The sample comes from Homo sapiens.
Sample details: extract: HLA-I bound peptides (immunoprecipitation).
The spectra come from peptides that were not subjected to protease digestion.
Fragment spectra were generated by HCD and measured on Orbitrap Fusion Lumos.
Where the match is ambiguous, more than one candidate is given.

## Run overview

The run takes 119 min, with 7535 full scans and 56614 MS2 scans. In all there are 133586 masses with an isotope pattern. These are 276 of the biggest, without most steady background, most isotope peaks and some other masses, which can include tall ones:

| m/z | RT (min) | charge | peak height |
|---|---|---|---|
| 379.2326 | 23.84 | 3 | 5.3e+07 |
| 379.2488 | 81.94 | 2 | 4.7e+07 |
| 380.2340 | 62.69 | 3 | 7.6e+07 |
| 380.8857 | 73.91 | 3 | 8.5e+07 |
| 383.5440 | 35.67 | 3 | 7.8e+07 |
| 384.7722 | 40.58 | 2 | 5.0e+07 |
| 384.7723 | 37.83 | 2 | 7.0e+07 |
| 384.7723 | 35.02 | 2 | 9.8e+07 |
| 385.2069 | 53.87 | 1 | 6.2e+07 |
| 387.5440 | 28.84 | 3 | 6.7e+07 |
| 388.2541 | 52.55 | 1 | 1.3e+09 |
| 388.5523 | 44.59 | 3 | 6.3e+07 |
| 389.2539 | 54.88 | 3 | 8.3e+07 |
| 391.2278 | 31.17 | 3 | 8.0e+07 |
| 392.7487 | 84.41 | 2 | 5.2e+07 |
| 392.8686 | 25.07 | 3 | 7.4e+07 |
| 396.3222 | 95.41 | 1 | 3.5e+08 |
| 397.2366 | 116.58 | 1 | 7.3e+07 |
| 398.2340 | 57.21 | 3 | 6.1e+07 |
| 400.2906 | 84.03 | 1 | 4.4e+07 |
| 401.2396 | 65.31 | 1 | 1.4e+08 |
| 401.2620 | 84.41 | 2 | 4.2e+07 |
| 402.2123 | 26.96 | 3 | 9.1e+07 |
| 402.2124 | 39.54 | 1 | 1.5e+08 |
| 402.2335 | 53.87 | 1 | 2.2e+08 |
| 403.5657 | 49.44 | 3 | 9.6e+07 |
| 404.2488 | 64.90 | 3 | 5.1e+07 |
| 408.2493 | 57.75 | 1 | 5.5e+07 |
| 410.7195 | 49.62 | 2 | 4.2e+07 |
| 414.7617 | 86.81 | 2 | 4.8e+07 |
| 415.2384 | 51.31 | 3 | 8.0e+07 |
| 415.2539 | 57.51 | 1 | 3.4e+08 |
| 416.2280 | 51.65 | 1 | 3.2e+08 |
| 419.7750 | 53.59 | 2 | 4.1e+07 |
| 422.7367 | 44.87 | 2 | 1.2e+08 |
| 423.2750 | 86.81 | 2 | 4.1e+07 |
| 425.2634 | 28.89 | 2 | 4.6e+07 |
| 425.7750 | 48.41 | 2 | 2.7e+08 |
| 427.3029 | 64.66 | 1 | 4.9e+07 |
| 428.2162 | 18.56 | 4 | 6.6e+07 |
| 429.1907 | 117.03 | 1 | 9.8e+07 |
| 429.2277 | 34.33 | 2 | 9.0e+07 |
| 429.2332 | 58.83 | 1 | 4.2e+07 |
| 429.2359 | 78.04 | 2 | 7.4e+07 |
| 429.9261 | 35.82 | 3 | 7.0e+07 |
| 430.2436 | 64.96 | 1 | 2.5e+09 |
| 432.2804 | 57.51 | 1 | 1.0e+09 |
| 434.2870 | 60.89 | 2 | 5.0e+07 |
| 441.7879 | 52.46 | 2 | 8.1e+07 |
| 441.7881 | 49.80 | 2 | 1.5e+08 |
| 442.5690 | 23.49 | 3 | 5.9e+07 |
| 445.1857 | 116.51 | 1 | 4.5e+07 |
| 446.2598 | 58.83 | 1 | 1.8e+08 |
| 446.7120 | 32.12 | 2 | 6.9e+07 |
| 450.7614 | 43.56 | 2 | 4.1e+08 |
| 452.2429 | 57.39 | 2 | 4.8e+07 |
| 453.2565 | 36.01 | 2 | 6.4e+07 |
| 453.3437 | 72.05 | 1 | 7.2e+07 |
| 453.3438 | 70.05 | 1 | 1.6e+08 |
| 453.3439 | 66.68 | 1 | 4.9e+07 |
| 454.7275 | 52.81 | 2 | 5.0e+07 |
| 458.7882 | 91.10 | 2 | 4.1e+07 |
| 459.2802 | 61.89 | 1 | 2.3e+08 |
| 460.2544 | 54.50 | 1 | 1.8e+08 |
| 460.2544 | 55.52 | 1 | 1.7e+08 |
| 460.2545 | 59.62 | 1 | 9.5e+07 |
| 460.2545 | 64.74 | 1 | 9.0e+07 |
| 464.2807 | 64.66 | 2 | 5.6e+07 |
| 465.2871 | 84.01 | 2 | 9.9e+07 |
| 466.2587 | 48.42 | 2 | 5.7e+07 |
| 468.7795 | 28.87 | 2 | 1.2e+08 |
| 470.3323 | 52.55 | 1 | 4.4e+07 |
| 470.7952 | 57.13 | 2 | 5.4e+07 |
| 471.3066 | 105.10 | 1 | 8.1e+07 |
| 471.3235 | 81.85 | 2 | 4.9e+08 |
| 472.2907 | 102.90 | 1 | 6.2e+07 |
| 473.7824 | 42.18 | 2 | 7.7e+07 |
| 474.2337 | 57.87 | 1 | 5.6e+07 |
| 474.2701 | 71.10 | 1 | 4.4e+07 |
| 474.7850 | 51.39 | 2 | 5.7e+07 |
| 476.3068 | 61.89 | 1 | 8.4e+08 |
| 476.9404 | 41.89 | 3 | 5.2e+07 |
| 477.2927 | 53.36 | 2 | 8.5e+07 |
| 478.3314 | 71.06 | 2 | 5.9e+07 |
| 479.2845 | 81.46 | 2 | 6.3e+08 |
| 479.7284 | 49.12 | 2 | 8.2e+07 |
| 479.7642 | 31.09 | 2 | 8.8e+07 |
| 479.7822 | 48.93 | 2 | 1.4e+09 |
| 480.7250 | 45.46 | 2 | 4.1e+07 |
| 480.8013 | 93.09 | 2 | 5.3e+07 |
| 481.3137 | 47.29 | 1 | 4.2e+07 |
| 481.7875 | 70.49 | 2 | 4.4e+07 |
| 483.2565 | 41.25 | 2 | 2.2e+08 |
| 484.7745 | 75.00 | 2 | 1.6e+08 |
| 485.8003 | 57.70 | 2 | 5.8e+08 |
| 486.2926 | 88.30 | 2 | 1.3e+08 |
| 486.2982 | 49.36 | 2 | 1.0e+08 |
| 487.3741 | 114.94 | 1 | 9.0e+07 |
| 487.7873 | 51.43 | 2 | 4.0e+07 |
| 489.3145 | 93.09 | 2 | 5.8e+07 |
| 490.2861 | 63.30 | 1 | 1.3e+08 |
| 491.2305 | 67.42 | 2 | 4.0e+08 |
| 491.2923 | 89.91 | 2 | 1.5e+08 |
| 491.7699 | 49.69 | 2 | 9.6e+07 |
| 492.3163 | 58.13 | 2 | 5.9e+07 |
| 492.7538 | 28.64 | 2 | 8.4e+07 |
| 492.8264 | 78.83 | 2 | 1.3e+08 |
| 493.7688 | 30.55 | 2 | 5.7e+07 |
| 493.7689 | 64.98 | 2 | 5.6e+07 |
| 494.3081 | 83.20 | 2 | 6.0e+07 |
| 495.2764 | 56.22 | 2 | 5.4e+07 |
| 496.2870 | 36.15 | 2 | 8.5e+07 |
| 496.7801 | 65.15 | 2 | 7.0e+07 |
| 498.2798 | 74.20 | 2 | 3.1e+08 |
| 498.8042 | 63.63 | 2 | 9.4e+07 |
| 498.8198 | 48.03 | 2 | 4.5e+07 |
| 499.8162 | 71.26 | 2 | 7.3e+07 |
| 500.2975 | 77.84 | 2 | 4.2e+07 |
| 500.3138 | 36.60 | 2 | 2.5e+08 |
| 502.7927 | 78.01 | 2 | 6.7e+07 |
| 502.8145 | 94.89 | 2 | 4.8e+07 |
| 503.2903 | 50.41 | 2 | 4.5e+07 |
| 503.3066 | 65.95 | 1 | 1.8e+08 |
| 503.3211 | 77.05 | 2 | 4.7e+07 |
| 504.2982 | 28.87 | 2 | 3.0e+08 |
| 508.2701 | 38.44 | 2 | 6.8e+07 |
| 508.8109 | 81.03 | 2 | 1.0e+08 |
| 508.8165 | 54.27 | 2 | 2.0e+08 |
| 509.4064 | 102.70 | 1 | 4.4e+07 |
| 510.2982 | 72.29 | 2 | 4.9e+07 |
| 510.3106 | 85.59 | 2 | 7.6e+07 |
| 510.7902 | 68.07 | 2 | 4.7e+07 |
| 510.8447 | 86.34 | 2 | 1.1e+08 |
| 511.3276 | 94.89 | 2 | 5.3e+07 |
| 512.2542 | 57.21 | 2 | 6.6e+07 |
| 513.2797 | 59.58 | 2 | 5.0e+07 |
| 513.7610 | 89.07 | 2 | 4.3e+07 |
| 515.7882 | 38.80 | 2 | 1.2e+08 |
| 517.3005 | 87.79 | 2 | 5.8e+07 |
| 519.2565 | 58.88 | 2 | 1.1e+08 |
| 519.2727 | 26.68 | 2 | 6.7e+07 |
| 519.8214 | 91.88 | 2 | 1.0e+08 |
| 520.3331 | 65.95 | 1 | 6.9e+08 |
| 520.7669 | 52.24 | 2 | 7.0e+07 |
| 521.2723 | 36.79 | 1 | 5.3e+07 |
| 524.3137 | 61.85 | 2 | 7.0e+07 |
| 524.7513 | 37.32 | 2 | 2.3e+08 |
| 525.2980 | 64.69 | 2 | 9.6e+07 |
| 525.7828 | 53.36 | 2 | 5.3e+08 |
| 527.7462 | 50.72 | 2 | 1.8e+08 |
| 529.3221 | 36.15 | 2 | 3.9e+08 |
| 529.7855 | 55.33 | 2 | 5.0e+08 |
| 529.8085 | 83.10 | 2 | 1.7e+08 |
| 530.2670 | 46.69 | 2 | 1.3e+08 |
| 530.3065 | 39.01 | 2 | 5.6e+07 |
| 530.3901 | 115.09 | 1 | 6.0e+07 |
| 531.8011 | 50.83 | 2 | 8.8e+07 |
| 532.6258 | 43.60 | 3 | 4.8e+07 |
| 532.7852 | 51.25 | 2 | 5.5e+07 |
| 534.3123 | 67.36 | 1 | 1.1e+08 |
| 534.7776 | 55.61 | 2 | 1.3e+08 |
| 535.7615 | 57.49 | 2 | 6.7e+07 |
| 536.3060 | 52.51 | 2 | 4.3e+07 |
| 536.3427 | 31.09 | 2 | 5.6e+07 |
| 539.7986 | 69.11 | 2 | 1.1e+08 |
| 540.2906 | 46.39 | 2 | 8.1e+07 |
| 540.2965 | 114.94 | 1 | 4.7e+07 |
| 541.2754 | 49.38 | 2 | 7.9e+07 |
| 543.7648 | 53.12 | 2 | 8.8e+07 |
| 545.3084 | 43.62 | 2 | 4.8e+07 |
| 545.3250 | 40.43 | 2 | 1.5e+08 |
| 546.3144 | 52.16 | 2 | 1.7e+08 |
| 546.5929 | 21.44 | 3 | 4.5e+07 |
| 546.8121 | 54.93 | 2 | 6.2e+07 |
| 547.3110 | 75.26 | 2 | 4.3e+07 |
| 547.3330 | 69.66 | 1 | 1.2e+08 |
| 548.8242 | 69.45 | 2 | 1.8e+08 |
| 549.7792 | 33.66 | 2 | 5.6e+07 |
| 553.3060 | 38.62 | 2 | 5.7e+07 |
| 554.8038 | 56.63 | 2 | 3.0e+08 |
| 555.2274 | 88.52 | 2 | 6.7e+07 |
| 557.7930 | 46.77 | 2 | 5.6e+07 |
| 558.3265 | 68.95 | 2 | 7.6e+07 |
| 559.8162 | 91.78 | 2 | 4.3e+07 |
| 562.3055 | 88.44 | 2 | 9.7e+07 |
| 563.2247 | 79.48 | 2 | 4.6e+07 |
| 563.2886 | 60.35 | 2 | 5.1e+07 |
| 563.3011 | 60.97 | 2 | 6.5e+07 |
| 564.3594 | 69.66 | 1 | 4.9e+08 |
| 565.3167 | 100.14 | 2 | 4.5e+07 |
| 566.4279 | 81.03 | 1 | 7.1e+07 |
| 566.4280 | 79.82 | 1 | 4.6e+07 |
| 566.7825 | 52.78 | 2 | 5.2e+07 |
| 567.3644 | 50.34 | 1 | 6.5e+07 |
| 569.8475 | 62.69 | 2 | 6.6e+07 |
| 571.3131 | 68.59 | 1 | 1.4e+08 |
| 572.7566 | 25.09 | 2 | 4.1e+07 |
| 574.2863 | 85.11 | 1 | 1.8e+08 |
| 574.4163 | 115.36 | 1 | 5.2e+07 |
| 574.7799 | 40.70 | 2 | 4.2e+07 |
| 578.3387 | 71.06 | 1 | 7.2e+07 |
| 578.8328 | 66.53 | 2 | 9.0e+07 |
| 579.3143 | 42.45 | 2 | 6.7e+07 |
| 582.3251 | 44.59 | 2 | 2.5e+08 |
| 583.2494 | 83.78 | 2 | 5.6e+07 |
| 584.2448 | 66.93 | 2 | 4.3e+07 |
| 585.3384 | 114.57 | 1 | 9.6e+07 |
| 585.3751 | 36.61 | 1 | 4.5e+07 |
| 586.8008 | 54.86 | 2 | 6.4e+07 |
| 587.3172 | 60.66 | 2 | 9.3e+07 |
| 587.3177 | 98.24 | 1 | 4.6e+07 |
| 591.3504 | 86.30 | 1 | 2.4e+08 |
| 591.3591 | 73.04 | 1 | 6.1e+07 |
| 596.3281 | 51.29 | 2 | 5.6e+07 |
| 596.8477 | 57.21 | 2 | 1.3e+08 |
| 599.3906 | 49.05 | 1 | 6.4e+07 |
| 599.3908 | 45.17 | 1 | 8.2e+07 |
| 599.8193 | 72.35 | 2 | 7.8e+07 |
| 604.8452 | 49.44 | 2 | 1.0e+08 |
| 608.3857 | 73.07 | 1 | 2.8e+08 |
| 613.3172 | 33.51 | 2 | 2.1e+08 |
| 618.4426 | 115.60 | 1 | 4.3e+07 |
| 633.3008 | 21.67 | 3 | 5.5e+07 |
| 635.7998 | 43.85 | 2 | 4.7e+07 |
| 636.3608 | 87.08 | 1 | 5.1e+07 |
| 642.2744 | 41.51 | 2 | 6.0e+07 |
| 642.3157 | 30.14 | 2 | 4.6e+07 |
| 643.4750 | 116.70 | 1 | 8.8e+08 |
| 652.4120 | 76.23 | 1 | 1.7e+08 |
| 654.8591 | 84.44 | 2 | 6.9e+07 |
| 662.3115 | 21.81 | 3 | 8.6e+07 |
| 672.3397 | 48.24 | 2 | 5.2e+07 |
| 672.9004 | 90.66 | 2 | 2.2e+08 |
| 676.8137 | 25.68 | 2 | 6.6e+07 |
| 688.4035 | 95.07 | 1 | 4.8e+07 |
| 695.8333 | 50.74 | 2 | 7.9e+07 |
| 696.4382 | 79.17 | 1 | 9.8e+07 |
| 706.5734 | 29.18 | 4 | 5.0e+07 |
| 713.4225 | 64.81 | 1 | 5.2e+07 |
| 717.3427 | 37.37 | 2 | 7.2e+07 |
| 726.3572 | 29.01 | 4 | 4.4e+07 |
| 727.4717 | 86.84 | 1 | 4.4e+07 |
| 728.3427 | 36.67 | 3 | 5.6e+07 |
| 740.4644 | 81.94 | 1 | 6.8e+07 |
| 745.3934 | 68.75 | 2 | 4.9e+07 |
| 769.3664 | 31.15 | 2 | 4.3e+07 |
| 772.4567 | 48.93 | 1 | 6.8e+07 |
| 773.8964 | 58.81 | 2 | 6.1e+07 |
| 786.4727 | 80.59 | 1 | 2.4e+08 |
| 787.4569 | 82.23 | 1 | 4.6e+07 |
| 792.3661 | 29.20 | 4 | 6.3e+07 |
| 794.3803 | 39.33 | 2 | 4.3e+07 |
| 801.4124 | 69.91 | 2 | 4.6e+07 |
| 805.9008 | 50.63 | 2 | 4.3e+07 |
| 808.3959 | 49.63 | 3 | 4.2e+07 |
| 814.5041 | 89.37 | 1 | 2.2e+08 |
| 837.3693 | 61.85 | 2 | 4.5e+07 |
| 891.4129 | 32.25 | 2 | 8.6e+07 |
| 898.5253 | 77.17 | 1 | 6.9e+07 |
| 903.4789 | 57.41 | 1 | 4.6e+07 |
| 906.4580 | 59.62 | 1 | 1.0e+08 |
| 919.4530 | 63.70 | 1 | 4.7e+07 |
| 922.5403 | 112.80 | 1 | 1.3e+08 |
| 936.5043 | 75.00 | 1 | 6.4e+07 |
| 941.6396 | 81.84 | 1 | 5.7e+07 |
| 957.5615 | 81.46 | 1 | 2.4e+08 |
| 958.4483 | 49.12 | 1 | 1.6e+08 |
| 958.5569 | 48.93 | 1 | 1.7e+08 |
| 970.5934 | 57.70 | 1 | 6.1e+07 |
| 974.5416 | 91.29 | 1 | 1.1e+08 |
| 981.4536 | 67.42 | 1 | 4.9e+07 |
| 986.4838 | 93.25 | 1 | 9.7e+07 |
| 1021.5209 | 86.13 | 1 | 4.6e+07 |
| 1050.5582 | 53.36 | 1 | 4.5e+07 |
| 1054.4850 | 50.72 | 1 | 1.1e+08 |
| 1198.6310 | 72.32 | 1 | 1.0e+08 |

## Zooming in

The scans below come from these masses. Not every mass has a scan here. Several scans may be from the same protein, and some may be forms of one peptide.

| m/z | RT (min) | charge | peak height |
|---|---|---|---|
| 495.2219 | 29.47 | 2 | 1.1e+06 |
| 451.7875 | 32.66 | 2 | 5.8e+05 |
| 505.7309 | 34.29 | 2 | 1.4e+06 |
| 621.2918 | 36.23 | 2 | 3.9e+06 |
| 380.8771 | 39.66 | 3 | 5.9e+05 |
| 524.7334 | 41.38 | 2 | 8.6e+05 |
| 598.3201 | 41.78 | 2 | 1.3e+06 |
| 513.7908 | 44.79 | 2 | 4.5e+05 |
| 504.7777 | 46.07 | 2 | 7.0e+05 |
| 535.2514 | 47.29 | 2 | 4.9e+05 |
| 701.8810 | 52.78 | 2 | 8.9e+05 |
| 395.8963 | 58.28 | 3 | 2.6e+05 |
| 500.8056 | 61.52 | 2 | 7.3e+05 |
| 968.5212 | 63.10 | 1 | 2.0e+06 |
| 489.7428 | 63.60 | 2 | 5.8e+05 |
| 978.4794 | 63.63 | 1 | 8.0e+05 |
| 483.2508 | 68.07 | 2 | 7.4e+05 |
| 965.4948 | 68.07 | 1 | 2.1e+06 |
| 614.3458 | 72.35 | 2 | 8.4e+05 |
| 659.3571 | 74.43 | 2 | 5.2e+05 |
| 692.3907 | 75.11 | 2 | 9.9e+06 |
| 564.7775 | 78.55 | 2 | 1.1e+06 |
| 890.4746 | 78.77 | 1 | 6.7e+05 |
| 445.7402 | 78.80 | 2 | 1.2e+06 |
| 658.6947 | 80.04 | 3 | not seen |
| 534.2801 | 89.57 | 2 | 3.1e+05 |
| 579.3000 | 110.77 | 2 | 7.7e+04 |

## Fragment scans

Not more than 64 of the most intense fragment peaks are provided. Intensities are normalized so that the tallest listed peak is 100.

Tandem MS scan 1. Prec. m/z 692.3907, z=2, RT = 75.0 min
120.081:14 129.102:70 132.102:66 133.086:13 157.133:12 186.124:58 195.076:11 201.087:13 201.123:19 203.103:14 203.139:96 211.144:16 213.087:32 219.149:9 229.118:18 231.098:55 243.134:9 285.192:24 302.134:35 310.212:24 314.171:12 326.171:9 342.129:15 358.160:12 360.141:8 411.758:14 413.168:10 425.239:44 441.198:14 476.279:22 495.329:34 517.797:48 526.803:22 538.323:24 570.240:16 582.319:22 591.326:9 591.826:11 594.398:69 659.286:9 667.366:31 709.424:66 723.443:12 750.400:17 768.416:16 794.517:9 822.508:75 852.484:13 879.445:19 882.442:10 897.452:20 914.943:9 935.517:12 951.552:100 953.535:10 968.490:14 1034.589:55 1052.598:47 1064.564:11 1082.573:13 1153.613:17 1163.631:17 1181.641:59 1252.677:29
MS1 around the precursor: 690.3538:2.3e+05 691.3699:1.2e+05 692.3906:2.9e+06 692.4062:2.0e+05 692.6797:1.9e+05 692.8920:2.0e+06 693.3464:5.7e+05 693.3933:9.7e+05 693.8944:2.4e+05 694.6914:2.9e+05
Annotated peaks: 132.102 is y1 +L, 203.139 is y2 +A, 285.192 is b3 +VGK, 495.329 is b5 +PL, 594.398 is b6 +V, 709.424 is b7 +D, 822.508 is b8 +I, 411.758 is b8²⁺, 951.552 is b9 +E, 476.279 is b9²⁺, 1052.598 is b10 +T, 526.803 is b10²⁺, 1181.641 is b11 +E, 591.326 is b11²⁺, 1252.677 is b12 +A, 314.171 is y3-H2O, 1034.589 is b10-H2O, 517.797 is b10-H2O²⁺, 1163.631 is b11-H2O, 582.319 is b11-H2O²⁺, 129.102 is a2, 794.517 is a8, 186.124 is internal GK, 201.087 is internal EA, 201.123 is internal DI-CO, 203.103 is internal ET-CO, 211.144 is internal PL, 213.087 is internal ET-H2O, 229.118 is internal DI, 231.098 is internal ET, 243.134 is internal IE, 302.134 is internal TEA, 310.212 is internal PLV, 342.129 is internal ETE-H2O, 358.160 is internal DIE, 360.141 is internal ETE, 425.239 is internal PLVD, 538.323 is internal PLVDI, 667.366 is internal PLVDIE, 591.826 is b11²⁺ iso1
Candidate sequences:
1. VGKPLVDIETEAL: 99%
Protein: Lipoamide acyltransferase component of branched-chain alpha-keto acid dehydrogenase complex, mitochondrial (DBT, P11182)

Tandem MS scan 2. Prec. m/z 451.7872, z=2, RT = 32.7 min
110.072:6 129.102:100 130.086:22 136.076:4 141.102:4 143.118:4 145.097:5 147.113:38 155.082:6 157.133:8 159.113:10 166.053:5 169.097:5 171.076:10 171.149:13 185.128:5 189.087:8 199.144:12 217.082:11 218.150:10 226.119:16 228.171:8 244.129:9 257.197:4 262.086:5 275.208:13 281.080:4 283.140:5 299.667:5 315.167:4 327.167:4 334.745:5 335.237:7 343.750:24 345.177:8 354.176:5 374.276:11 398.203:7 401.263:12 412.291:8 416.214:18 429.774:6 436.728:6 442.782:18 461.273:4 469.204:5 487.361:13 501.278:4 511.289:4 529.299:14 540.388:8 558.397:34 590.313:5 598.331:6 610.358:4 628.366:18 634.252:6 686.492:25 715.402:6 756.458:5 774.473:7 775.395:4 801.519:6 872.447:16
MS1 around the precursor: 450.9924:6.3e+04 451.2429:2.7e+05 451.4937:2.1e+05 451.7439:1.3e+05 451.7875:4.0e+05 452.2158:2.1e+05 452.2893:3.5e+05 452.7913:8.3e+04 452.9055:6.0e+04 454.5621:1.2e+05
Annotated peaks: 147.113 is y1 +K, 275.208 is y2 +K, 374.276 is y3 +V, 487.361 is y4 +I, 558.397 is y5 +A, 686.492 is y6 +K, 343.750 is y6²⁺, 801.519 is y7 +D, 401.263 is y7²⁺, 217.082 is b2 +TD, 345.177 is b3 +K, 416.214 is b4 +A, 529.299 is b5 +I, 628.366 is b6 +V, 756.458 is b7 +K, 129.102 is y1-H2O, 130.086 is y1-NH3, 257.197 is y2-H2O, 335.237 is y6-NH3²⁺, 327.167 is b3-H2O, 398.203 is b4-H2O, 511.289 is b5-H2O, 610.358 is b6-H2O, 189.087 is a2, 442.782 is parent-H2O²⁺, 157.133 is internal AI-CO, 185.128 is internal AI, 228.171 is internal VK, 244.129 is internal DK, 315.167 is internal DKA, 412.291 is internal KAIV
Candidate sequences:
1. TDKAIVKK: 99%
Protein: Phospholipase A and acyltransferase 3 (PLAAT3, P53816)

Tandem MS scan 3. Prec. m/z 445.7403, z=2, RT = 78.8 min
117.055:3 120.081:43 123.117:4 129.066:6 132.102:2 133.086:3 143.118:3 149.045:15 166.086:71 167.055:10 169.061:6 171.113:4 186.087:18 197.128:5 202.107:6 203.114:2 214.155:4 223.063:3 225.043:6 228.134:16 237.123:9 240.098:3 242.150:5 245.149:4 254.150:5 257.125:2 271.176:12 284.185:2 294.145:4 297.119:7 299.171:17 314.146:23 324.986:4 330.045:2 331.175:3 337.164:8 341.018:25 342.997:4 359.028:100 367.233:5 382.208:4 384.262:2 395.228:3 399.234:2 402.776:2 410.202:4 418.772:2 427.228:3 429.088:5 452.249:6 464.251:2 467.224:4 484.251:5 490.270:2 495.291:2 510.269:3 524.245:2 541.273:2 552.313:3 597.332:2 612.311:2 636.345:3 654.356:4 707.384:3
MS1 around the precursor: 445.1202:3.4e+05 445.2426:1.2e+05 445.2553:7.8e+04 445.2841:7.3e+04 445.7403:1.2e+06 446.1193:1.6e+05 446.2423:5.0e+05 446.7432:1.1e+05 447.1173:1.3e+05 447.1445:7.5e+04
Annotated peaks: 166.086 is y1 +F, 237.123 is y2 +A, 294.145 is y3 +G, 464.251 is y5 +GL, 186.087 is b2 +GQ, 314.146 is b3 +Q, 427.228 is b4 +I, 484.251 is b5 +G, 597.332 is b6 +L, 654.356 is b7 +G, 169.061 is b2-NH3, 297.119 is b3-NH3, 410.202 is b4-NH3, 467.224 is b5-NH3, 636.345 is b7-H2O, 707.384 is b8-H2O, 399.234 is a4, 228.134 is internal GLG, 242.150 is internal LGA, 299.171 is internal QIG, 120.081 is Imm-F
Candidate sequences:
1. GQQIGLGAF: 90%

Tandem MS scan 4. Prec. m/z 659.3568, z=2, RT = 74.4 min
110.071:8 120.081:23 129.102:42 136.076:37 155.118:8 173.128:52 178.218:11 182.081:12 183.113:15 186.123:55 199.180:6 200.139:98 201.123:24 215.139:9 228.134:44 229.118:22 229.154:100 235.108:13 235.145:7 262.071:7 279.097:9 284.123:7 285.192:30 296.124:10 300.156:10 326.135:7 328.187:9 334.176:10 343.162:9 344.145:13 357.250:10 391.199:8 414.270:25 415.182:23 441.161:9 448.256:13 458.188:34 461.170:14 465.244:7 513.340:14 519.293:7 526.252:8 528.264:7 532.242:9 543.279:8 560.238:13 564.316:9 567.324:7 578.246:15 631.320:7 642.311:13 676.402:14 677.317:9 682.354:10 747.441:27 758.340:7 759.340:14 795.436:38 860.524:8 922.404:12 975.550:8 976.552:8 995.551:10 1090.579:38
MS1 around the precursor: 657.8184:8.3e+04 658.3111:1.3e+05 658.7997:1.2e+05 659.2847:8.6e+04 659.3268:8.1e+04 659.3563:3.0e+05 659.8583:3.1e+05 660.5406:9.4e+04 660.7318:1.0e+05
Annotated peaks: 229.154 is y2 +PL, 357.250 is y3 +K, 414.270 is y4 +G, 513.340 is y5 +V, 676.402 is y6 +Y, 747.441 is y7 +A, 860.524 is y8 +I, 975.550 is y9 +D, 1090.579 is y10 +D, 228.134 is b2 +NL, 343.162 is b3 +D, 458.188 is b4 +D, 642.311 is b6 +IA, 326.135 is b3-NH3, 441.161 is b4-NH3, 200.139 is a2, 186.123 is internal GK, 201.123 is internal LD-CO, 229.118 is internal LD, 235.108 is internal AY, 285.192 is internal VGK, 300.156 is internal DIA, 334.176 is internal AYV, 344.145 is internal LDD, 391.199 is internal AYVG, 415.182 is internal DDIA, 448.256 is internal YVGK, 136.076 is Imm-Y, 976.552 is y9 iso1
Candidate sequences:
1. NLDDIAYVGKPL: 99%
Protein: Lipoamide acyltransferase component of branched-chain alpha-keto acid dehydrogenase complex, mitochondrial (DBT, P11182)

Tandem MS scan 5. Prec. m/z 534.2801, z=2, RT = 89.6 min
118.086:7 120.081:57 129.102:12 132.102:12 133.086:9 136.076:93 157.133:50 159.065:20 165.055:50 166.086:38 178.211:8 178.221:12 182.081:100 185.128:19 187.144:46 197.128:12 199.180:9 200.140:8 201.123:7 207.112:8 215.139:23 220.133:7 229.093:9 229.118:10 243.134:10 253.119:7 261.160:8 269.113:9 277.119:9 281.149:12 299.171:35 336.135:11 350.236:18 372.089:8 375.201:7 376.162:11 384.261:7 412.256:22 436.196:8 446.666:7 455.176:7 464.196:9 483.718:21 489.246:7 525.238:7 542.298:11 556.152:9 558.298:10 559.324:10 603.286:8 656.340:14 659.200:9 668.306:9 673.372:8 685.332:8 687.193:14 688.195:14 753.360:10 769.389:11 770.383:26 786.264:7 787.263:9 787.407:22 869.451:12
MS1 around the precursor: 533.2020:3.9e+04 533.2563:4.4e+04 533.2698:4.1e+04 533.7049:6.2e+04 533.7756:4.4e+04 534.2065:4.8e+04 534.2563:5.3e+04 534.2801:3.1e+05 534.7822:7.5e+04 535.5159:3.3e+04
Annotated peaks: 182.081 is y1 +Y, 281.149 is y2 +V, 769.389 is y6, 185.128 is b2 +AL, 299.171 is b3 +N, 412.256 is b4 +L, 559.324 is b5 +F, 673.372 is b6 +N, 787.407 is b7 +N, 542.298 is b5-NH3, 656.340 is b6-NH3, 770.383 is b7-NH3, 869.451 is b8-NH3, 157.133 is a2, 384.261 is a4, 229.093 is internal NN, 261.160 is internal LF, 375.201 is internal NLF, 376.162 is internal FNN, 489.246 is internal NLFN, 120.081 is Imm-F, 136.076 is Imm-Y
Candidate sequences:
1. ALNLFNNVY: 99%
Protein: Clustered mitochondria protein homolog (CLUH, O75153)

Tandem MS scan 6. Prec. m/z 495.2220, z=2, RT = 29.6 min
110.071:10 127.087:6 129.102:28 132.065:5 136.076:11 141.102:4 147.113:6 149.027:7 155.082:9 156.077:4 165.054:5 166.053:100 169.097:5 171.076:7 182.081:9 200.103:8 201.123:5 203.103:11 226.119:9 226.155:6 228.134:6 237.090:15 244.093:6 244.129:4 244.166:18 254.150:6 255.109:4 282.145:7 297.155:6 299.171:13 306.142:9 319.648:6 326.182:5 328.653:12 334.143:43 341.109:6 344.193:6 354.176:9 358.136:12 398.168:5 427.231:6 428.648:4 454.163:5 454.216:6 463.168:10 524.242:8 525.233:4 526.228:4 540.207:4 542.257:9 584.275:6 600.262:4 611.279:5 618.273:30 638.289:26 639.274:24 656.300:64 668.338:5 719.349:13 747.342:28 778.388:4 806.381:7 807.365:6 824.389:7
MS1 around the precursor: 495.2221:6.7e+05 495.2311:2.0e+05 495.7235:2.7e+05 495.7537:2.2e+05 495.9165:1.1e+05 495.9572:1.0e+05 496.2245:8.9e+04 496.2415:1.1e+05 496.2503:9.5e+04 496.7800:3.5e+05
Annotated peaks: 166.053 is y1 +M[Oxidation], 237.090 is y2 +A, 334.143 is y3 +P, 200.103 is b2 +QA, 299.171 is b3 +V, 427.231 is b4 +Q, 542.257 is b5 +D, 656.300 is b6 +N, 824.389 is b8 +PA, 282.145 is b3-NH3, 524.242 is b5-H2O, 525.233 is b5-NH3, 638.289 is b6-H2O, 639.274 is b6-NH3, 806.381 is b8-H2O, 807.365 is b8-NH3, 141.102 is internal PA-CO, 169.097 is internal PA, 228.134 is internal VQ, 244.093 is internal QD, 358.136 is internal QDN, 398.168 is internal DNPA
Candidate sequences:
1. QAVQDNPAM[Oxidation]: 99%
Protein: Caspase-1 (CASP1, P29466) (or a close relative)

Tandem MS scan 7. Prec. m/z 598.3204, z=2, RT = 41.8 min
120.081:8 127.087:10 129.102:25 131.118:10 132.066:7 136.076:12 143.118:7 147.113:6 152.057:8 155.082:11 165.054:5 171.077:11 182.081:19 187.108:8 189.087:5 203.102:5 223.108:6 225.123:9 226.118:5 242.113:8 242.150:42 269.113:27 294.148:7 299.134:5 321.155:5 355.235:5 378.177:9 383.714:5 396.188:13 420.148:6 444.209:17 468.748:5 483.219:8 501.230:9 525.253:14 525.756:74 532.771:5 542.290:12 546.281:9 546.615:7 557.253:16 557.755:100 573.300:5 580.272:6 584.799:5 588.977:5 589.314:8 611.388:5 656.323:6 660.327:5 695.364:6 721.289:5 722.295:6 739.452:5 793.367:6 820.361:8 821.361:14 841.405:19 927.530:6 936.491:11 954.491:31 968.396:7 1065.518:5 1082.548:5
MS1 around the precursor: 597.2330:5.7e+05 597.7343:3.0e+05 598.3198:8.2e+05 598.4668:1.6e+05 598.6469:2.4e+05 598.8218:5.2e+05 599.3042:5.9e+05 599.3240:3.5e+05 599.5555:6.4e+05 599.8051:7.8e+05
Annotated peaks: 182.081 is y1 +Y, 269.113 is y2 +S, 841.405 is y7, 954.491 is y8 +I, 1082.548 is y9 +Q, 242.150 is b2 +IQ, 355.235 is b3 +I, 611.388 is b5 +KQ, 739.452 is b6 +Q, 927.530 is b8 +ST, 468.748 is y8-H2O²⁺, 1065.518 is y9-NH3, 532.771 is y9-H2O²⁺, 225.123 is b2-NH3, 589.314 is parent-H2O²⁺, 136.076 is Imm-Y
Candidate sequences:
1. IQIKQQSTSY: 99%
Protein: Thyroid receptor-interacting protein 11 (TRIP11, Q15643)

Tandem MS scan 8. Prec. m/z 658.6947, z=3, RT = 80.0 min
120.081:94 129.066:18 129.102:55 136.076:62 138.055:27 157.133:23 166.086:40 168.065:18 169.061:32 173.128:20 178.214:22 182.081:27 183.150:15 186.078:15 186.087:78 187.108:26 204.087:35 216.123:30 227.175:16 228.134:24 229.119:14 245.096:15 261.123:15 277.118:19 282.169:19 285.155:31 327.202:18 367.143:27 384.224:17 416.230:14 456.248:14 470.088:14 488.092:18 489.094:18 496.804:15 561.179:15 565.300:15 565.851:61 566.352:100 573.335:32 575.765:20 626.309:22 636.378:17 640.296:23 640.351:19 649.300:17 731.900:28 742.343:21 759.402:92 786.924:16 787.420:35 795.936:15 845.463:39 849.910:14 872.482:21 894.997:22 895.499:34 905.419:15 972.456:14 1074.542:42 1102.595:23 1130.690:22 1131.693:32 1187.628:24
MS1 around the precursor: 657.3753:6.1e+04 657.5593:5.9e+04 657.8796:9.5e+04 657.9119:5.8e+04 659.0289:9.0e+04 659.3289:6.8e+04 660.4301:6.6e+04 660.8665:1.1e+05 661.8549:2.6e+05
Annotated peaks: 573.335 is y5, 759.402 is y7 +GE, 872.482 is y8 +I, 1074.542 is y10 +SD, 1187.628 is y11 +L, 731.900 is y13²⁺ +FK, 795.936 is y14²⁺ +Q, 845.463 is y15²⁺ +V, 894.997 is y16²⁺ +V, 186.087 is b2 +GQ, 285.155 is b3 +V, 384.224 is b4 +V, 1102.595 is b10, 229.119 is y2-H2O, 786.924 is y14-H2O²⁺, 787.420 is y14-NH3²⁺, 169.061 is b2-NH3, 327.202 is internal QVV, 120.081 is Imm-F, 895.499 is y16²⁺ iso1
Candidate sequences:
1. GQVVQFKLSDIGEGIREV: 99%
Protein: Lipoamide acyltransferase component of branched-chain alpha-keto acid dehydrogenase complex, mitochondrial (DBT, P11182)

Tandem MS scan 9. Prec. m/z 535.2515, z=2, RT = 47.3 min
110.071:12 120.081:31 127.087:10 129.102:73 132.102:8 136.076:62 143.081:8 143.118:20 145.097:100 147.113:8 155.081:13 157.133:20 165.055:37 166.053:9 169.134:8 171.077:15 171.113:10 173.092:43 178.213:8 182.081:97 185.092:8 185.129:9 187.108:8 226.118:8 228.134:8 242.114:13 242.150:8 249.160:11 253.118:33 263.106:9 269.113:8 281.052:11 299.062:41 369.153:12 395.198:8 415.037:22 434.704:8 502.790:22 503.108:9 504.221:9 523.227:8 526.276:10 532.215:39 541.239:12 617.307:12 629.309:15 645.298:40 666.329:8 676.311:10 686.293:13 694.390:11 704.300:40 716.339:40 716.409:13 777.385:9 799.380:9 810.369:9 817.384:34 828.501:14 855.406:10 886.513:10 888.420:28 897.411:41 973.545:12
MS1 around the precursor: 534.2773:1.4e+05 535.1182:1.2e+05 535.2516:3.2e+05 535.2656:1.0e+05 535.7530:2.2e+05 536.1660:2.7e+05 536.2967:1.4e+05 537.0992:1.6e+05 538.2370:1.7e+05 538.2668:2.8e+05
Annotated peaks: 182.081 is y1 +Y, 253.118 is y2 +A, 666.329 is y5 +HYI, 897.411 is y8 +SSG, 173.092 is b2 +TA, 541.239 is b6, 704.300 is b7 +Y, 817.384 is b8 +I, 888.420 is b9 +A, 155.081 is b2-H2O, 242.114 is b3-H2O, 523.227 is b6-H2O, 686.293 is b7-H2O, 799.380 is b8-H2O, 145.097 is a2, 157.133 is internal IA-CO, 185.129 is internal IA, 369.153 is internal SSGH, 110.071 is Imm-H, 136.076 is Imm-Y
Candidate sequences:
1. TASSGHYIAY: 99%
Protein: Ubiquitin carboxyl-terminal hydrolase 33 (USP33, Q8TEY7)

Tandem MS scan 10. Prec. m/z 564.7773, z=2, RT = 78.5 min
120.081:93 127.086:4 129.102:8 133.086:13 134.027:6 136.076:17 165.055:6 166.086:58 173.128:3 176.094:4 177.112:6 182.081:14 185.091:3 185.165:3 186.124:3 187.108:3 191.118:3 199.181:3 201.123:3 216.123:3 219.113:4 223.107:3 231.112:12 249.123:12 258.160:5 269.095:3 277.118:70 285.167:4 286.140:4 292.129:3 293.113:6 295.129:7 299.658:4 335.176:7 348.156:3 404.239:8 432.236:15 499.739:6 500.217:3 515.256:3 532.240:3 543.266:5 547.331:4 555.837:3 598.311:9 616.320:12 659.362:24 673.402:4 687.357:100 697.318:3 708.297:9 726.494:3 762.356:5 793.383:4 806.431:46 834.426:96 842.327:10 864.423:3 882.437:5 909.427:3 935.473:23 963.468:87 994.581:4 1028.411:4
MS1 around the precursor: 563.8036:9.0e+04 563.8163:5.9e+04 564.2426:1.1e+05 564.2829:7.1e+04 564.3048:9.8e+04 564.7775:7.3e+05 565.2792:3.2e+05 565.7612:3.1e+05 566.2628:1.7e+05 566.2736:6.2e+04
Annotated peaks: 166.086 is y1 +F, 295.129 is y2 +E, 697.318 is y6, 285.167 is b2 +RQ, 432.236 is b3 +F, 616.320 is b5 +PS, 687.357 is b6 +A, 834.426 is b7 +F, 963.468 is b8 +E, 277.118 is y2-H2O, 598.311 is b5-H2O, 299.658 is b5-H2O²⁺, 335.176 is b6-H2O²⁺, 404.239 is a3, 659.362 is a6, 806.431 is a7, 935.473 is a8, 185.091 is internal PS, 191.118 is internal AF-CO, 219.113 is internal AF, 348.156 is internal AFE, 532.240 is internal PSAFE, 120.081 is Imm-F
Candidate sequences:
1. RQFPSAFEF: 99%
Protein: Phosphatidylinositol-3-phosphate phosphatase MTMR1 (MTMR1, Q13613)

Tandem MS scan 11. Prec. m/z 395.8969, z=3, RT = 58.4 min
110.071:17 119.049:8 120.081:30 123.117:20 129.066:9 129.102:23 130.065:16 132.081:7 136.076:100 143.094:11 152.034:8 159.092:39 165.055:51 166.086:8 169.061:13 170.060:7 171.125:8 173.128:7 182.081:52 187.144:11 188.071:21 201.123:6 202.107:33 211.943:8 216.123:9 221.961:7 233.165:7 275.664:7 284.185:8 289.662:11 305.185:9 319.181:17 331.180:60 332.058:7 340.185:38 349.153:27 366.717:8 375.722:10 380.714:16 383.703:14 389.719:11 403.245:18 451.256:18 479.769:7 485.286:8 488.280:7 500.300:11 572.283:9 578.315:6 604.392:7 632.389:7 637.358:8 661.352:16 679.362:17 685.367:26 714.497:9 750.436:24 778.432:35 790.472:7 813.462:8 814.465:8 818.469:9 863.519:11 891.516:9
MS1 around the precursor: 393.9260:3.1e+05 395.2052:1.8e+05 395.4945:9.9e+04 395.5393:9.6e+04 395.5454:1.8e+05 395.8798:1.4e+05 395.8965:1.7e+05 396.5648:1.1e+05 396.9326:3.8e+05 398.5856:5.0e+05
Annotated peaks: 182.081 is y1 +Y, 451.256 is y8²⁺, 578.315 is b5, 289.662 is b5²⁺, 679.362 is b6 +T, 340.185 is b6²⁺, 778.432 is b7 +V, 389.719 is b7²⁺, 891.516 is b8 +I, 661.352 is b6-H2O, 331.180 is b6-H2O²⁺, 380.714 is b7-H2O²⁺, 750.436 is a7, 863.519 is a8, 110.071 is Imm-H, 136.076 is Imm-Y
Candidate sequences:
1. RQHGVTVILY: 99%
Protein: Long-chain fatty acid transport protein 5 (SLC27A5, Q9Y2P5)

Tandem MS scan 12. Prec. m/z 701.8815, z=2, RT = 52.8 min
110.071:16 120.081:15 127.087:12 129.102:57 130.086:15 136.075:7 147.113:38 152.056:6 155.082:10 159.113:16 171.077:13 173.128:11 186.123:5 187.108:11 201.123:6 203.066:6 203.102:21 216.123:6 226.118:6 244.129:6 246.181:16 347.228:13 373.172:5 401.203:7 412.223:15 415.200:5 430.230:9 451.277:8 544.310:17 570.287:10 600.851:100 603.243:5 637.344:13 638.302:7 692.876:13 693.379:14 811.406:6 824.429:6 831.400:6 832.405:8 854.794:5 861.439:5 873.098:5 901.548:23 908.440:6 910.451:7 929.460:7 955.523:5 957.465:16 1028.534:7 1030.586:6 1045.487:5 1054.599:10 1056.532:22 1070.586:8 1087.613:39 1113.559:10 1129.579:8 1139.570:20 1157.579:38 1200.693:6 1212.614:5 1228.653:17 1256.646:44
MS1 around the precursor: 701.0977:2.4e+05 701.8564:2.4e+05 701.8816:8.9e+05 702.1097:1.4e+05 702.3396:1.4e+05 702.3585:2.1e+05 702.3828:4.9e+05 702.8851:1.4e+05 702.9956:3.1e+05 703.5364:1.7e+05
Annotated peaks: 147.113 is y1 +K, 246.181 is y2 +V, 347.228 is y3 +T, 901.548 is y8, 451.277 is y8²⁺, 1030.586 is y9 +E, 1087.613 is y10 +G, 544.310 is y10²⁺, 1200.693 is y11 +I, 600.851 is y11²⁺, 203.066 is b2 +SD, 373.172 is b4 +IG, 957.465 is b9, 1056.532 is b10 +V, 1157.579 is b11 +T, 1256.646 is b12 +V, 129.102 is y1-H2O, 130.086 is y1-NH3, 1070.586 is y10-NH3, 1139.570 is b11-H2O, 570.287 is b11-H2O²⁺, 1028.534 is a10, 1129.579 is a11, 1228.653 is a12, 692.876 is parent-H2O²⁺, 173.128 is internal VT-CO, 201.123 is internal VT, 693.379 is parent-H2O²⁺ iso1
Candidate sequences:
1. SDIGEGIREVTVK: 99%
Protein: Lipoamide acyltransferase component of branched-chain alpha-keto acid dehydrogenase complex, mitochondrial (DBT, P11182)

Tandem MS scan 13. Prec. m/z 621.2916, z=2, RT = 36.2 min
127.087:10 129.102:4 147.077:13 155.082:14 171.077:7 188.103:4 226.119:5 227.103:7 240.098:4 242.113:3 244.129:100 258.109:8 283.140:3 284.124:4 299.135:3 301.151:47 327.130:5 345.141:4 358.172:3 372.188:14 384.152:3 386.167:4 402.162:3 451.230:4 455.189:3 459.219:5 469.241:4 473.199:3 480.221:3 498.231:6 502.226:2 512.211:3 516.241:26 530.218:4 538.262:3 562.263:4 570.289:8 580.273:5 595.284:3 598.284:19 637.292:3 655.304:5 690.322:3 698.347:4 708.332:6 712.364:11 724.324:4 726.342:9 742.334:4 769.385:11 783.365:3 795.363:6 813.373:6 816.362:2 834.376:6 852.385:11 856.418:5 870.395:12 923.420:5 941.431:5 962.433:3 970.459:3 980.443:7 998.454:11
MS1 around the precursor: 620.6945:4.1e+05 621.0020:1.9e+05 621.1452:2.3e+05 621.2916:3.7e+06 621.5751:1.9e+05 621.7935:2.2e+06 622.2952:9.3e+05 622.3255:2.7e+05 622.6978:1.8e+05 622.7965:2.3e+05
Annotated peaks: none made
Candidate sequences: none found

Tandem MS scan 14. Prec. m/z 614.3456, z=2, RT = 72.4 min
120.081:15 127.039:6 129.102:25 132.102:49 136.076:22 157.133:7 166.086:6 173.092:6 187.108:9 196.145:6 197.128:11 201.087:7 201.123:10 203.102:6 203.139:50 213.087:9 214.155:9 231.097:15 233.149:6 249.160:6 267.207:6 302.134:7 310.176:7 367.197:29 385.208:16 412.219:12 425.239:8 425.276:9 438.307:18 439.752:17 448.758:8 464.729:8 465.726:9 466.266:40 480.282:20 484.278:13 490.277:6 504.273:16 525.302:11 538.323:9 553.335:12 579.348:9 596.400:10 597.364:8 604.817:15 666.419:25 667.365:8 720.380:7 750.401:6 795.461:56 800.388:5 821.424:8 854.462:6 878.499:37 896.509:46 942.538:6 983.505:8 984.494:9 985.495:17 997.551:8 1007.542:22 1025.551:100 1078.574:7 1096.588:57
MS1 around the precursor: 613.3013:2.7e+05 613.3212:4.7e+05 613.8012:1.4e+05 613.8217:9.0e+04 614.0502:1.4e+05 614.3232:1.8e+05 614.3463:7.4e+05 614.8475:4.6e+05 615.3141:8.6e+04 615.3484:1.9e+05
Relative to scan 1, the neutral mass is about 156.09 Da lighter. The peaks in common include that scan's y1 and y2. Moved by the same mass: scan 1's b6 to 438.307 (b4 here), b7 to 553.335 (b5 here), b8 to 666.419 (b6 here), b9 to 795.461 (b7 here), b10 to 896.509 (b8 here).
Annotated peaks: 132.102 is y1 +L, 203.139 is y2 +A, 438.307 is b4, 553.335 is b5 +D, 666.419 is b6 +I, 795.461 is b7 +E, 896.509 is b8 +T, 448.758 is b8²⁺, 1025.551 is b9 +E, 1096.588 is b10 +A, 878.499 is b8-H2O, 439.752 is b8-H2O²⁺, 1007.542 is b9-H2O, 504.273 is b9-H2O²⁺, 1078.574 is b10-H2O, 997.551 is a9, 173.092 is internal EA-CO, 201.087 is internal EA, 203.102 is internal ET-CO, 213.087 is internal ET-H2O, 231.097 is internal ET, 302.134 is internal TEA, 425.239 is internal PLVD, 538.323 is internal PLVDI, 667.365 is internal PLVDIE
Candidate sequences:
1. KPLVDIETEAL: 99%
Protein: Lipoamide acyltransferase component of branched-chain alpha-keto acid dehydrogenase complex, mitochondrial (DBT, P11182)

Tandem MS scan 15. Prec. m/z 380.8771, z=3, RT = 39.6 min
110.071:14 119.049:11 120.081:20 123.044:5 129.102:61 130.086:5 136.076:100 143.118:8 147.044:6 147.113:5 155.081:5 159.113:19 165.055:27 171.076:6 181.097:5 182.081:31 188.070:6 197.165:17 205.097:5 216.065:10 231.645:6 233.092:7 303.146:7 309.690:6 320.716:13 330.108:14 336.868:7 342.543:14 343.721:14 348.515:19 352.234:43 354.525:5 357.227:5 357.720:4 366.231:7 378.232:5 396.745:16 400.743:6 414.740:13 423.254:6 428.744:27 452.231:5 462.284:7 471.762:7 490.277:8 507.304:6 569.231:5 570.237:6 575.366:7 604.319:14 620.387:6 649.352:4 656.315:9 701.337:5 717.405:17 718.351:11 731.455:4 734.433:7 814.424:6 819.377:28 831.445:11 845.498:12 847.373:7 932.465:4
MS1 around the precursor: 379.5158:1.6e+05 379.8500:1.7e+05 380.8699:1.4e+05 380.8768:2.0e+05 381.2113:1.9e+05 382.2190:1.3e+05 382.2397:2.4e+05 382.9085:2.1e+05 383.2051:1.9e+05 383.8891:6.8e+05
Annotated peaks: 182.081 is y1 +Y, 309.690 is b5²⁺, 731.455 is b6 +I, 366.231 is b6²⁺, 845.498 is b7 +N, 423.254 is b7²⁺, 357.227 is b6-H2O²⁺, 357.720 is b6-NH3²⁺, 414.740 is b7-NH3²⁺, 471.762 is b8-NH3²⁺, 490.277 is internal IYRG, 136.076 is Imm-Y
Candidate sequences:
1. KIYRGINNY: 99%
Protein: E3 ubiquitin-protein ligase RNF113A (RNF113A, O15541)

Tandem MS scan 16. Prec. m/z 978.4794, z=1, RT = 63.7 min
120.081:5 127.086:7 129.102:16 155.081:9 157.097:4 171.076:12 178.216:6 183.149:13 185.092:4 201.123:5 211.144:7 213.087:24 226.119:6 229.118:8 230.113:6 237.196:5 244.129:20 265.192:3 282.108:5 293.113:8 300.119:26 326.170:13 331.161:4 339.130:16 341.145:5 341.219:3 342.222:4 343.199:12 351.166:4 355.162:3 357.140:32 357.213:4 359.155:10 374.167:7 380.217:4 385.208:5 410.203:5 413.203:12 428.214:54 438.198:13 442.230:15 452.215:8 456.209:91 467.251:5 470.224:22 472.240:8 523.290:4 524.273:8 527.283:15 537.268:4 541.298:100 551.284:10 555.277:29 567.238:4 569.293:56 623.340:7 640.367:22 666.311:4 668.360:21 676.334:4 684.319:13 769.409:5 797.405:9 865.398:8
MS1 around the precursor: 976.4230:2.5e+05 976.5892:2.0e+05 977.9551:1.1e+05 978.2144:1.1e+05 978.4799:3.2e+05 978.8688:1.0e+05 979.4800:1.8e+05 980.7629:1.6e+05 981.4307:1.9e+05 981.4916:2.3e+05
Annotated peaks: 213.087 is b2 +PD, 300.119 is b3 +S, 357.140 is b4 +G, 456.209 is b5 +V, 555.277 is b6 +V, 684.319 is b7 +E, 339.130 is b4-H2O, 438.198 is b5-H2O, 537.268 is b6-H2O, 666.311 is b7-H2O, 185.092 is a2, 428.214 is a5, 527.283 is a6, 226.119 is internal SGV-H2O, 244.129 is internal SGV, 343.199 is internal SGVV, 359.155 is internal DSGV, 385.208 is internal GVVE
Candidate sequences:
1. PDSGVVEYL: 85%
2. LPDSGVVEY: 5%
Different peptides fit this precursor.

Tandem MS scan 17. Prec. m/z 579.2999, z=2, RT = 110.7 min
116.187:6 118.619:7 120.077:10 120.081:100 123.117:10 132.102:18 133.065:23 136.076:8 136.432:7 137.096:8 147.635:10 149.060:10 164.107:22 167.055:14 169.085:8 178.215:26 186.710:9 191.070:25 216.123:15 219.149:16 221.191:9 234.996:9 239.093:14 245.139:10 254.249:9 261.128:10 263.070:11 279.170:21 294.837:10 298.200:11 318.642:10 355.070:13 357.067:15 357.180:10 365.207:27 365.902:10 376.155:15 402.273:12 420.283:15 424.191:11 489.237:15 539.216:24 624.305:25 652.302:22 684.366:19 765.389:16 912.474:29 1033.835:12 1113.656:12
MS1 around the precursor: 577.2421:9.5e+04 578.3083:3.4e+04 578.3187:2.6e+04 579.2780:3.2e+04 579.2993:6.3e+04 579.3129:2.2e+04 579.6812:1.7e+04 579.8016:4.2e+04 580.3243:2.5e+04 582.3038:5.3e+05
Annotated peaks: 132.102 is y1 +L, 279.170 is y2 +F, 424.191 is b3 +YLM[Oxidation], 539.216 is b4 +D, 652.302 is b5 +L, 765.389 is b6 +I, 624.305 is a5, 376.155 is internal LM[Oxidation]D, 489.237 is internal LM[Oxidation]DL, 120.081 is Imm-F, 136.076 is Imm-Y
Candidate sequences:
1. YLM[Oxidation]DLINFL: 99%
Protein: Exocyst complex component 6 (EXOC6, Q8TAG9)

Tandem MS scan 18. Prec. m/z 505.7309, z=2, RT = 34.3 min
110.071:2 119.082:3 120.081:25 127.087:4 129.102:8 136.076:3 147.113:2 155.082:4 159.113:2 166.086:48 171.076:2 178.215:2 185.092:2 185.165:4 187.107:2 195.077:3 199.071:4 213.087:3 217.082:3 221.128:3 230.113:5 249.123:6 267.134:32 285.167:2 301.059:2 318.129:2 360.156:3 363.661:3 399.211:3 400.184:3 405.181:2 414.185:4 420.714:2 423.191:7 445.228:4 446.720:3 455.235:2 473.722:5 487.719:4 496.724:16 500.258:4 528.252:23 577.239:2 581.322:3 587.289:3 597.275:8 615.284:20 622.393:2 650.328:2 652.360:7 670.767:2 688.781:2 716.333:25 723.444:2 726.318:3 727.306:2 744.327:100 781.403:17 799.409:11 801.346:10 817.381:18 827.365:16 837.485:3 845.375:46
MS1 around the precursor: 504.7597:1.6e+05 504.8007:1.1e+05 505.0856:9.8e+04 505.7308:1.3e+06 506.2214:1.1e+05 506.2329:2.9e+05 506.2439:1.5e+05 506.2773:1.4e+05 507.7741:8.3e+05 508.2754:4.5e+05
Annotated peaks: 166.086 is y1 +F, 267.134 is y2 +T, 285.167 is b2 +RQ, 399.211 is b4 +GG, 528.252 is b5 +E, 615.284 is b6 +S, 744.327 is b7 +E, 845.375 is b8 +T, 423.191 is b8²⁺, 249.123 is y2-H2O, 597.275 is b6-H2O, 726.318 is b7-H2O, 727.306 is b7-NH3, 363.661 is b7-H2O²⁺, 827.365 is b8-H2O, 414.185 is b8-H2O²⁺, 500.258 is a5, 587.289 is a6, 716.333 is a7, 817.381 is a8, 496.724 is parent-H2O²⁺, 199.071 is internal ES-H2O, 217.082 is internal ES, 318.129 is internal SET, 120.081 is Imm-F
Candidate sequences:
1. RQGGESETF: 99%
Protein: Mothers against decapentaplegic homolog 4 (SMAD4, Q13485)

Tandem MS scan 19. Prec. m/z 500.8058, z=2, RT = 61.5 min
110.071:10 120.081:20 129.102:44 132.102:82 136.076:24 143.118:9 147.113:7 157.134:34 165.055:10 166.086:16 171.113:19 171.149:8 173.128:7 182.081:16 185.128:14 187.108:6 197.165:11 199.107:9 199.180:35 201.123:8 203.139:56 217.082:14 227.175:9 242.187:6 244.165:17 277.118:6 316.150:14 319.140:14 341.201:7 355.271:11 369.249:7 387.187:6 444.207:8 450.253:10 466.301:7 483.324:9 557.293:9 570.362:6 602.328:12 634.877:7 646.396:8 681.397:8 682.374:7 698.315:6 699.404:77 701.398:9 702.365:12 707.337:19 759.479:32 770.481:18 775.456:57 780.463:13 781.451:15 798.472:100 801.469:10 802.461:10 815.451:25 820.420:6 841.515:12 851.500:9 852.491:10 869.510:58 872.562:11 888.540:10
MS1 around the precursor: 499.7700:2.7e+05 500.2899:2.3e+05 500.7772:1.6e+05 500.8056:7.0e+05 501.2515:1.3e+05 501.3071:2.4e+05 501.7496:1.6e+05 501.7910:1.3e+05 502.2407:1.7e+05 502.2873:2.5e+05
Annotated peaks: 132.102 is y1 +L, 203.139 is y2 +A, 242.187 is b2 +KL, 355.271 is b3 +I, 483.324 is b4 +Q, 570.362 is b5 +S, 699.404 is b6 +E, 798.472 is b7 +V, 869.510 is b8 +A, 185.128 is y2-H2O, 466.301 is b4-NH3, 681.397 is b6-H2O, 682.374 is b6-NH3, 341.201 is b6-H2O²⁺, 780.463 is b7-H2O, 781.451 is b7-NH3, 851.500 is b8-H2O, 770.481 is a7, 841.515 is a8, 143.118 is internal VA-CO, 171.113 is internal VA, 199.180 is internal LI-CO, 217.082 is internal SE, 227.175 is internal LI, 316.150 is internal SEV, 387.187 is internal SEVA, 444.207 is internal QSEV
Candidate sequences:
1. KLIQSEVAL: 99%
Protein: Thyroid receptor-interacting protein 11 (TRIP11, Q15643)

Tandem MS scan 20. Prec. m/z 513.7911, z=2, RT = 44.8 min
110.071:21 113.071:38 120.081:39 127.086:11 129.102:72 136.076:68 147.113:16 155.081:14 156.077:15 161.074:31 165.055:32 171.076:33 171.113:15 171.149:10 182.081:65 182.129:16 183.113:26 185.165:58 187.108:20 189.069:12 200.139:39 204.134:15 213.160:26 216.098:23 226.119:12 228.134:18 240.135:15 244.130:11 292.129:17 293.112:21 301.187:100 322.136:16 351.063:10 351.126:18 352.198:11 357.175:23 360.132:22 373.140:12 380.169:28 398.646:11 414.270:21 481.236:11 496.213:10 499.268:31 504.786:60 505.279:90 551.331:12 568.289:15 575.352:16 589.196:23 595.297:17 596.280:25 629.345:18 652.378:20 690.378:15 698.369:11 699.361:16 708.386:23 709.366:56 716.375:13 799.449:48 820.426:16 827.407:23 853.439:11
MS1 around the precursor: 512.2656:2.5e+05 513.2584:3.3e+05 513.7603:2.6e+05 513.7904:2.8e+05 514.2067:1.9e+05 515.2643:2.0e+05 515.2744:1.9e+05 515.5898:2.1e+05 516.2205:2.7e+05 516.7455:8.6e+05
Annotated peaks: 147.113 is y1 +K, 204.134 is y2 +G, 301.187 is y3 +P, 414.270 is y4 +L, 551.331 is y5 +H, 652.378 is y6 +T, 799.449 is y7 +F, 228.134 is b2 +QV, 129.102 is y1-H2O, 187.108 is y2-NH3, 595.297 is b5-H2O, 596.280 is b5-NH3, 708.386 is b6-H2O, 709.366 is b6-NH3, 200.139 is a2, 504.786 is parent-H2O²⁺, 505.279 is parent-NH3²⁺, 352.198 is internal THL, 499.268 is internal FTHL, 110.071 is Imm-H, 120.081 is Imm-F
Candidate sequences:
1. QVFTHLPGK: 99%
Protein: Exocyst complex component 6 (EXOC6, Q8TAG9)

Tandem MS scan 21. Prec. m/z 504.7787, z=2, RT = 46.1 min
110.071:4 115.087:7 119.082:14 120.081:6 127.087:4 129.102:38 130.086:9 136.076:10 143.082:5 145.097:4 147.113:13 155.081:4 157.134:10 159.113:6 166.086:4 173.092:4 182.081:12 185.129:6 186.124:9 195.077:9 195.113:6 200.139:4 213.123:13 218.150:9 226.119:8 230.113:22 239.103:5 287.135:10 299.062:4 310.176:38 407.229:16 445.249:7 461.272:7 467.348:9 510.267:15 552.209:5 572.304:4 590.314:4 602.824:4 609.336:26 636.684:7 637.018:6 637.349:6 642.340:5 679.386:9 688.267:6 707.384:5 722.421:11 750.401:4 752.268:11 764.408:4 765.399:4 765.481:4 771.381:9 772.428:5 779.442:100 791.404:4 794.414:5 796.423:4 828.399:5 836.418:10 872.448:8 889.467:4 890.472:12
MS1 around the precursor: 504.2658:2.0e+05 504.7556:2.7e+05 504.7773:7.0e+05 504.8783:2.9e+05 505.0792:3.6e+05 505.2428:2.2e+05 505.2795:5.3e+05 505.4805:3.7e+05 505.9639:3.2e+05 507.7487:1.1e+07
Annotated peaks: 182.081 is y1 +Y, 510.267 is y4 +TRA, 609.336 is y5 +V, 722.421 is y6 +L, 779.442 is y7 +G, 230.113 is b2 +TQ, 287.135 is b3 +G, 890.472 is y8-NH3, 445.249 is y8-H2O²⁺, 136.076 is Imm-Y
Candidate sequences:
1. TQGLVTRAY: 99%
Protein: Exocyst complex component 6 (EXOC6, Q8TAG9)
Likely co-fragmented peptide: AM[Oxidation]RPGLEGY [z=2] - 239.103 is y2, 642.340 is b6, 771.381 is b7, 791.404 is y7, 828.399 is b8

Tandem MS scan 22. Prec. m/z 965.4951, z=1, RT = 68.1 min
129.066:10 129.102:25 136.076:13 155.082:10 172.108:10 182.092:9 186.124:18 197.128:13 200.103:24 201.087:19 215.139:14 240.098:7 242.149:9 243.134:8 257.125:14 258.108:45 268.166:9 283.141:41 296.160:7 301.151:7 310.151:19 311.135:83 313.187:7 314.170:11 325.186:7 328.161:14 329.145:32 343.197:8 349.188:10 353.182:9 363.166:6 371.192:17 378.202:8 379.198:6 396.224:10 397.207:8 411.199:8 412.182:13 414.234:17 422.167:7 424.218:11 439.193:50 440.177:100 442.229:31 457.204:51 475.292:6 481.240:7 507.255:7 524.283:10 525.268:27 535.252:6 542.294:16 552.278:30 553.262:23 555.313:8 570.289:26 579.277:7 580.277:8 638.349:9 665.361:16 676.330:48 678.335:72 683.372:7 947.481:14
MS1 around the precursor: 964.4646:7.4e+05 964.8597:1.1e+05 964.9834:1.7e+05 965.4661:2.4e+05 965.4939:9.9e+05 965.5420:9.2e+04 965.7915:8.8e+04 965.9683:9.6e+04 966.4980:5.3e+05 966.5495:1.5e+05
Annotated peaks: 200.103 is b2 +QA, 257.125 is b3 +G, 328.161 is b4 +A, 457.204 is b5 +E, 570.289 is b6 +I, 683.372 is b7 +L, 378.202 is y3-H2O, 310.151 is b4-H2O, 311.135 is b4-NH3, 439.193 is b5-H2O, 440.177 is b5-NH3, 552.278 is b6-H2O, 553.262 is b6-NH3, 665.361 is b7-H2O, 172.108 is a2, 542.294 is a6, 947.481 is parent-H2O, 129.066 is internal AG, 197.128 is internal LT-H2O, 201.087 is internal AE, 215.139 is internal LT, 240.098 is internal GAE-H2O, 243.134 is internal EI, 258.108 is internal GAE, 296.160 is internal AEI-H2O, 314.170 is internal AEI, 329.145 is internal AGAE, 371.192 is internal GAEI, 136.076 is Imm-Y
Candidate sequences:
1. QAGAEILTY: 90%
2. QAQELLYT: 5%
Different peptides fit this precursor.
Protein: Deaminated glutathione amidase (NIT1, Q86X76)

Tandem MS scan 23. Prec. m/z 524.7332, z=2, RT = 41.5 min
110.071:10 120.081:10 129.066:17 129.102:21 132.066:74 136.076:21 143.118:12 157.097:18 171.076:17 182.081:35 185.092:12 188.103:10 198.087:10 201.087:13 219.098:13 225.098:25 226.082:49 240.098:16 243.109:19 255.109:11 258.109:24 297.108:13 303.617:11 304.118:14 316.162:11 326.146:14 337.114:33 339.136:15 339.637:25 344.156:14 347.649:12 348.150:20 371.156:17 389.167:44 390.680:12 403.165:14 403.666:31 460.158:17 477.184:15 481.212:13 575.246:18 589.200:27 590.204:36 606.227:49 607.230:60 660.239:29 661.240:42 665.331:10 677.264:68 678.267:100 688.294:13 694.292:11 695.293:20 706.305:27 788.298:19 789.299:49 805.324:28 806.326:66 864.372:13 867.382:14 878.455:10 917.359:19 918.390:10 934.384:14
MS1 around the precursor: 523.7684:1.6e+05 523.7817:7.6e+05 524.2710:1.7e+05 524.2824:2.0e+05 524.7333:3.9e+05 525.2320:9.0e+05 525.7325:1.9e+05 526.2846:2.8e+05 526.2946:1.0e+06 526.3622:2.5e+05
Annotated peaks: 182.081 is y1 +Y, 297.108 is y2 +D, 864.372 is y7, 481.212 is y8²⁺ +P, 185.092 is b2 +SP, 665.331 is b6, 867.382 is b8 +SD, 157.097 is a2, 110.071 is Imm-H, 136.076 is Imm-Y
Candidate sequences:
1. SPTEHISDY: 90%
Protein: SLIT-ROBO Rho GTPase-activating protein 3 (SRGAP3, O43295)

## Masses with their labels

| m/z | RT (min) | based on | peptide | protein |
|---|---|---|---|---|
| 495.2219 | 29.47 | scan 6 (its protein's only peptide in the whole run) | QAVQDNPAM[Oxidation] | CASP1 (or a close relative) (rests on one peptide) |
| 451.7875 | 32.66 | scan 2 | TDKAIVKK | PLAAT3 |
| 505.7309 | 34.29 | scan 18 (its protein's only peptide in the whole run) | RQGGESETF | SMAD4 (rests on one peptide) |
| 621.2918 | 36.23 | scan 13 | not assigned | - |
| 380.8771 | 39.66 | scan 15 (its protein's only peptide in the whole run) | KIYRGINNY | RNF113A (rests on one peptide) |
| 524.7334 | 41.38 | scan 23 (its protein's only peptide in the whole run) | SPTEHISDY | SRGAP3 (rests on one peptide) |
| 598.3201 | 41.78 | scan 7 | IQIKQQSTSY | TRIP11 |
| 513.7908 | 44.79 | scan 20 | QVFTHLPGK | EXOC6 |
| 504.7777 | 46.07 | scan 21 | TQGLVTRAY | EXOC6 |
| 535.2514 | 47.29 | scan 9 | TASSGHYIAY | USP33 |
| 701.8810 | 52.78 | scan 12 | SDIGEGIREVTVK | DBT |
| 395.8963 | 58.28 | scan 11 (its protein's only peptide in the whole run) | RQHGVTVILY | SLC27A5 (rests on one peptide) |
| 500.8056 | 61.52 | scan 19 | KLIQSEVAL | TRIP11 |
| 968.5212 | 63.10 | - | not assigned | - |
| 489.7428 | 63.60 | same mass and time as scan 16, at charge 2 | PDSGVVEYL | - |
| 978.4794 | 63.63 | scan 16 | PDSGVVEYL | - |
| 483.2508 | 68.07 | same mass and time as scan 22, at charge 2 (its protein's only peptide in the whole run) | QAGAEILTY | NIT1 (rests on one peptide) |
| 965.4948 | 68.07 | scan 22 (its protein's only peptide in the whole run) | QAGAEILTY | NIT1 (rests on one peptide) |
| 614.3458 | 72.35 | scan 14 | KPLVDIETEAL | DBT |
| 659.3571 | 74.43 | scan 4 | NLDDIAYVGKPL | DBT |
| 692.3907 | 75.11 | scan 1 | VGKPLVDIETEAL | DBT |
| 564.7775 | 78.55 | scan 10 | RQFPSAFEF | MTMR1 |
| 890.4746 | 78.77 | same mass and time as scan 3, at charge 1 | GQQIGLGAF | - |
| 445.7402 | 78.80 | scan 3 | GQQIGLGAF | - |
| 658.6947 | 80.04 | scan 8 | GQVVQFKLSDIGEGIREV | DBT |
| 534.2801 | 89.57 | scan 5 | ALNLFNNVY | CLUH |
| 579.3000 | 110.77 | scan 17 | YLM[Oxidation]DLINFL | EXOC6 |

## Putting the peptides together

- Scans 1, 4, 8, 12 and 14: 5 peptides of Lipoamide acyltransferase component of branched-chain alpha-keto acid dehydrogenase complex, mitochondrial (DBT, P11182). These scans cover residues 62-82 and 124-143 of its 482 residues.
- Scans 7 and 19: 2 peptides of Thyroid receptor-interacting protein 11 (TRIP11, Q15643). These scans cover residues 87-96 and 563-571 of its 1979 residues.
- Scans 17, 20 and 21: 3 peptides of Exocyst complex component 6 (EXOC6, Q8TAG9). These scans cover residues 352-360, 632-640 and 645-653 of its 804 residues.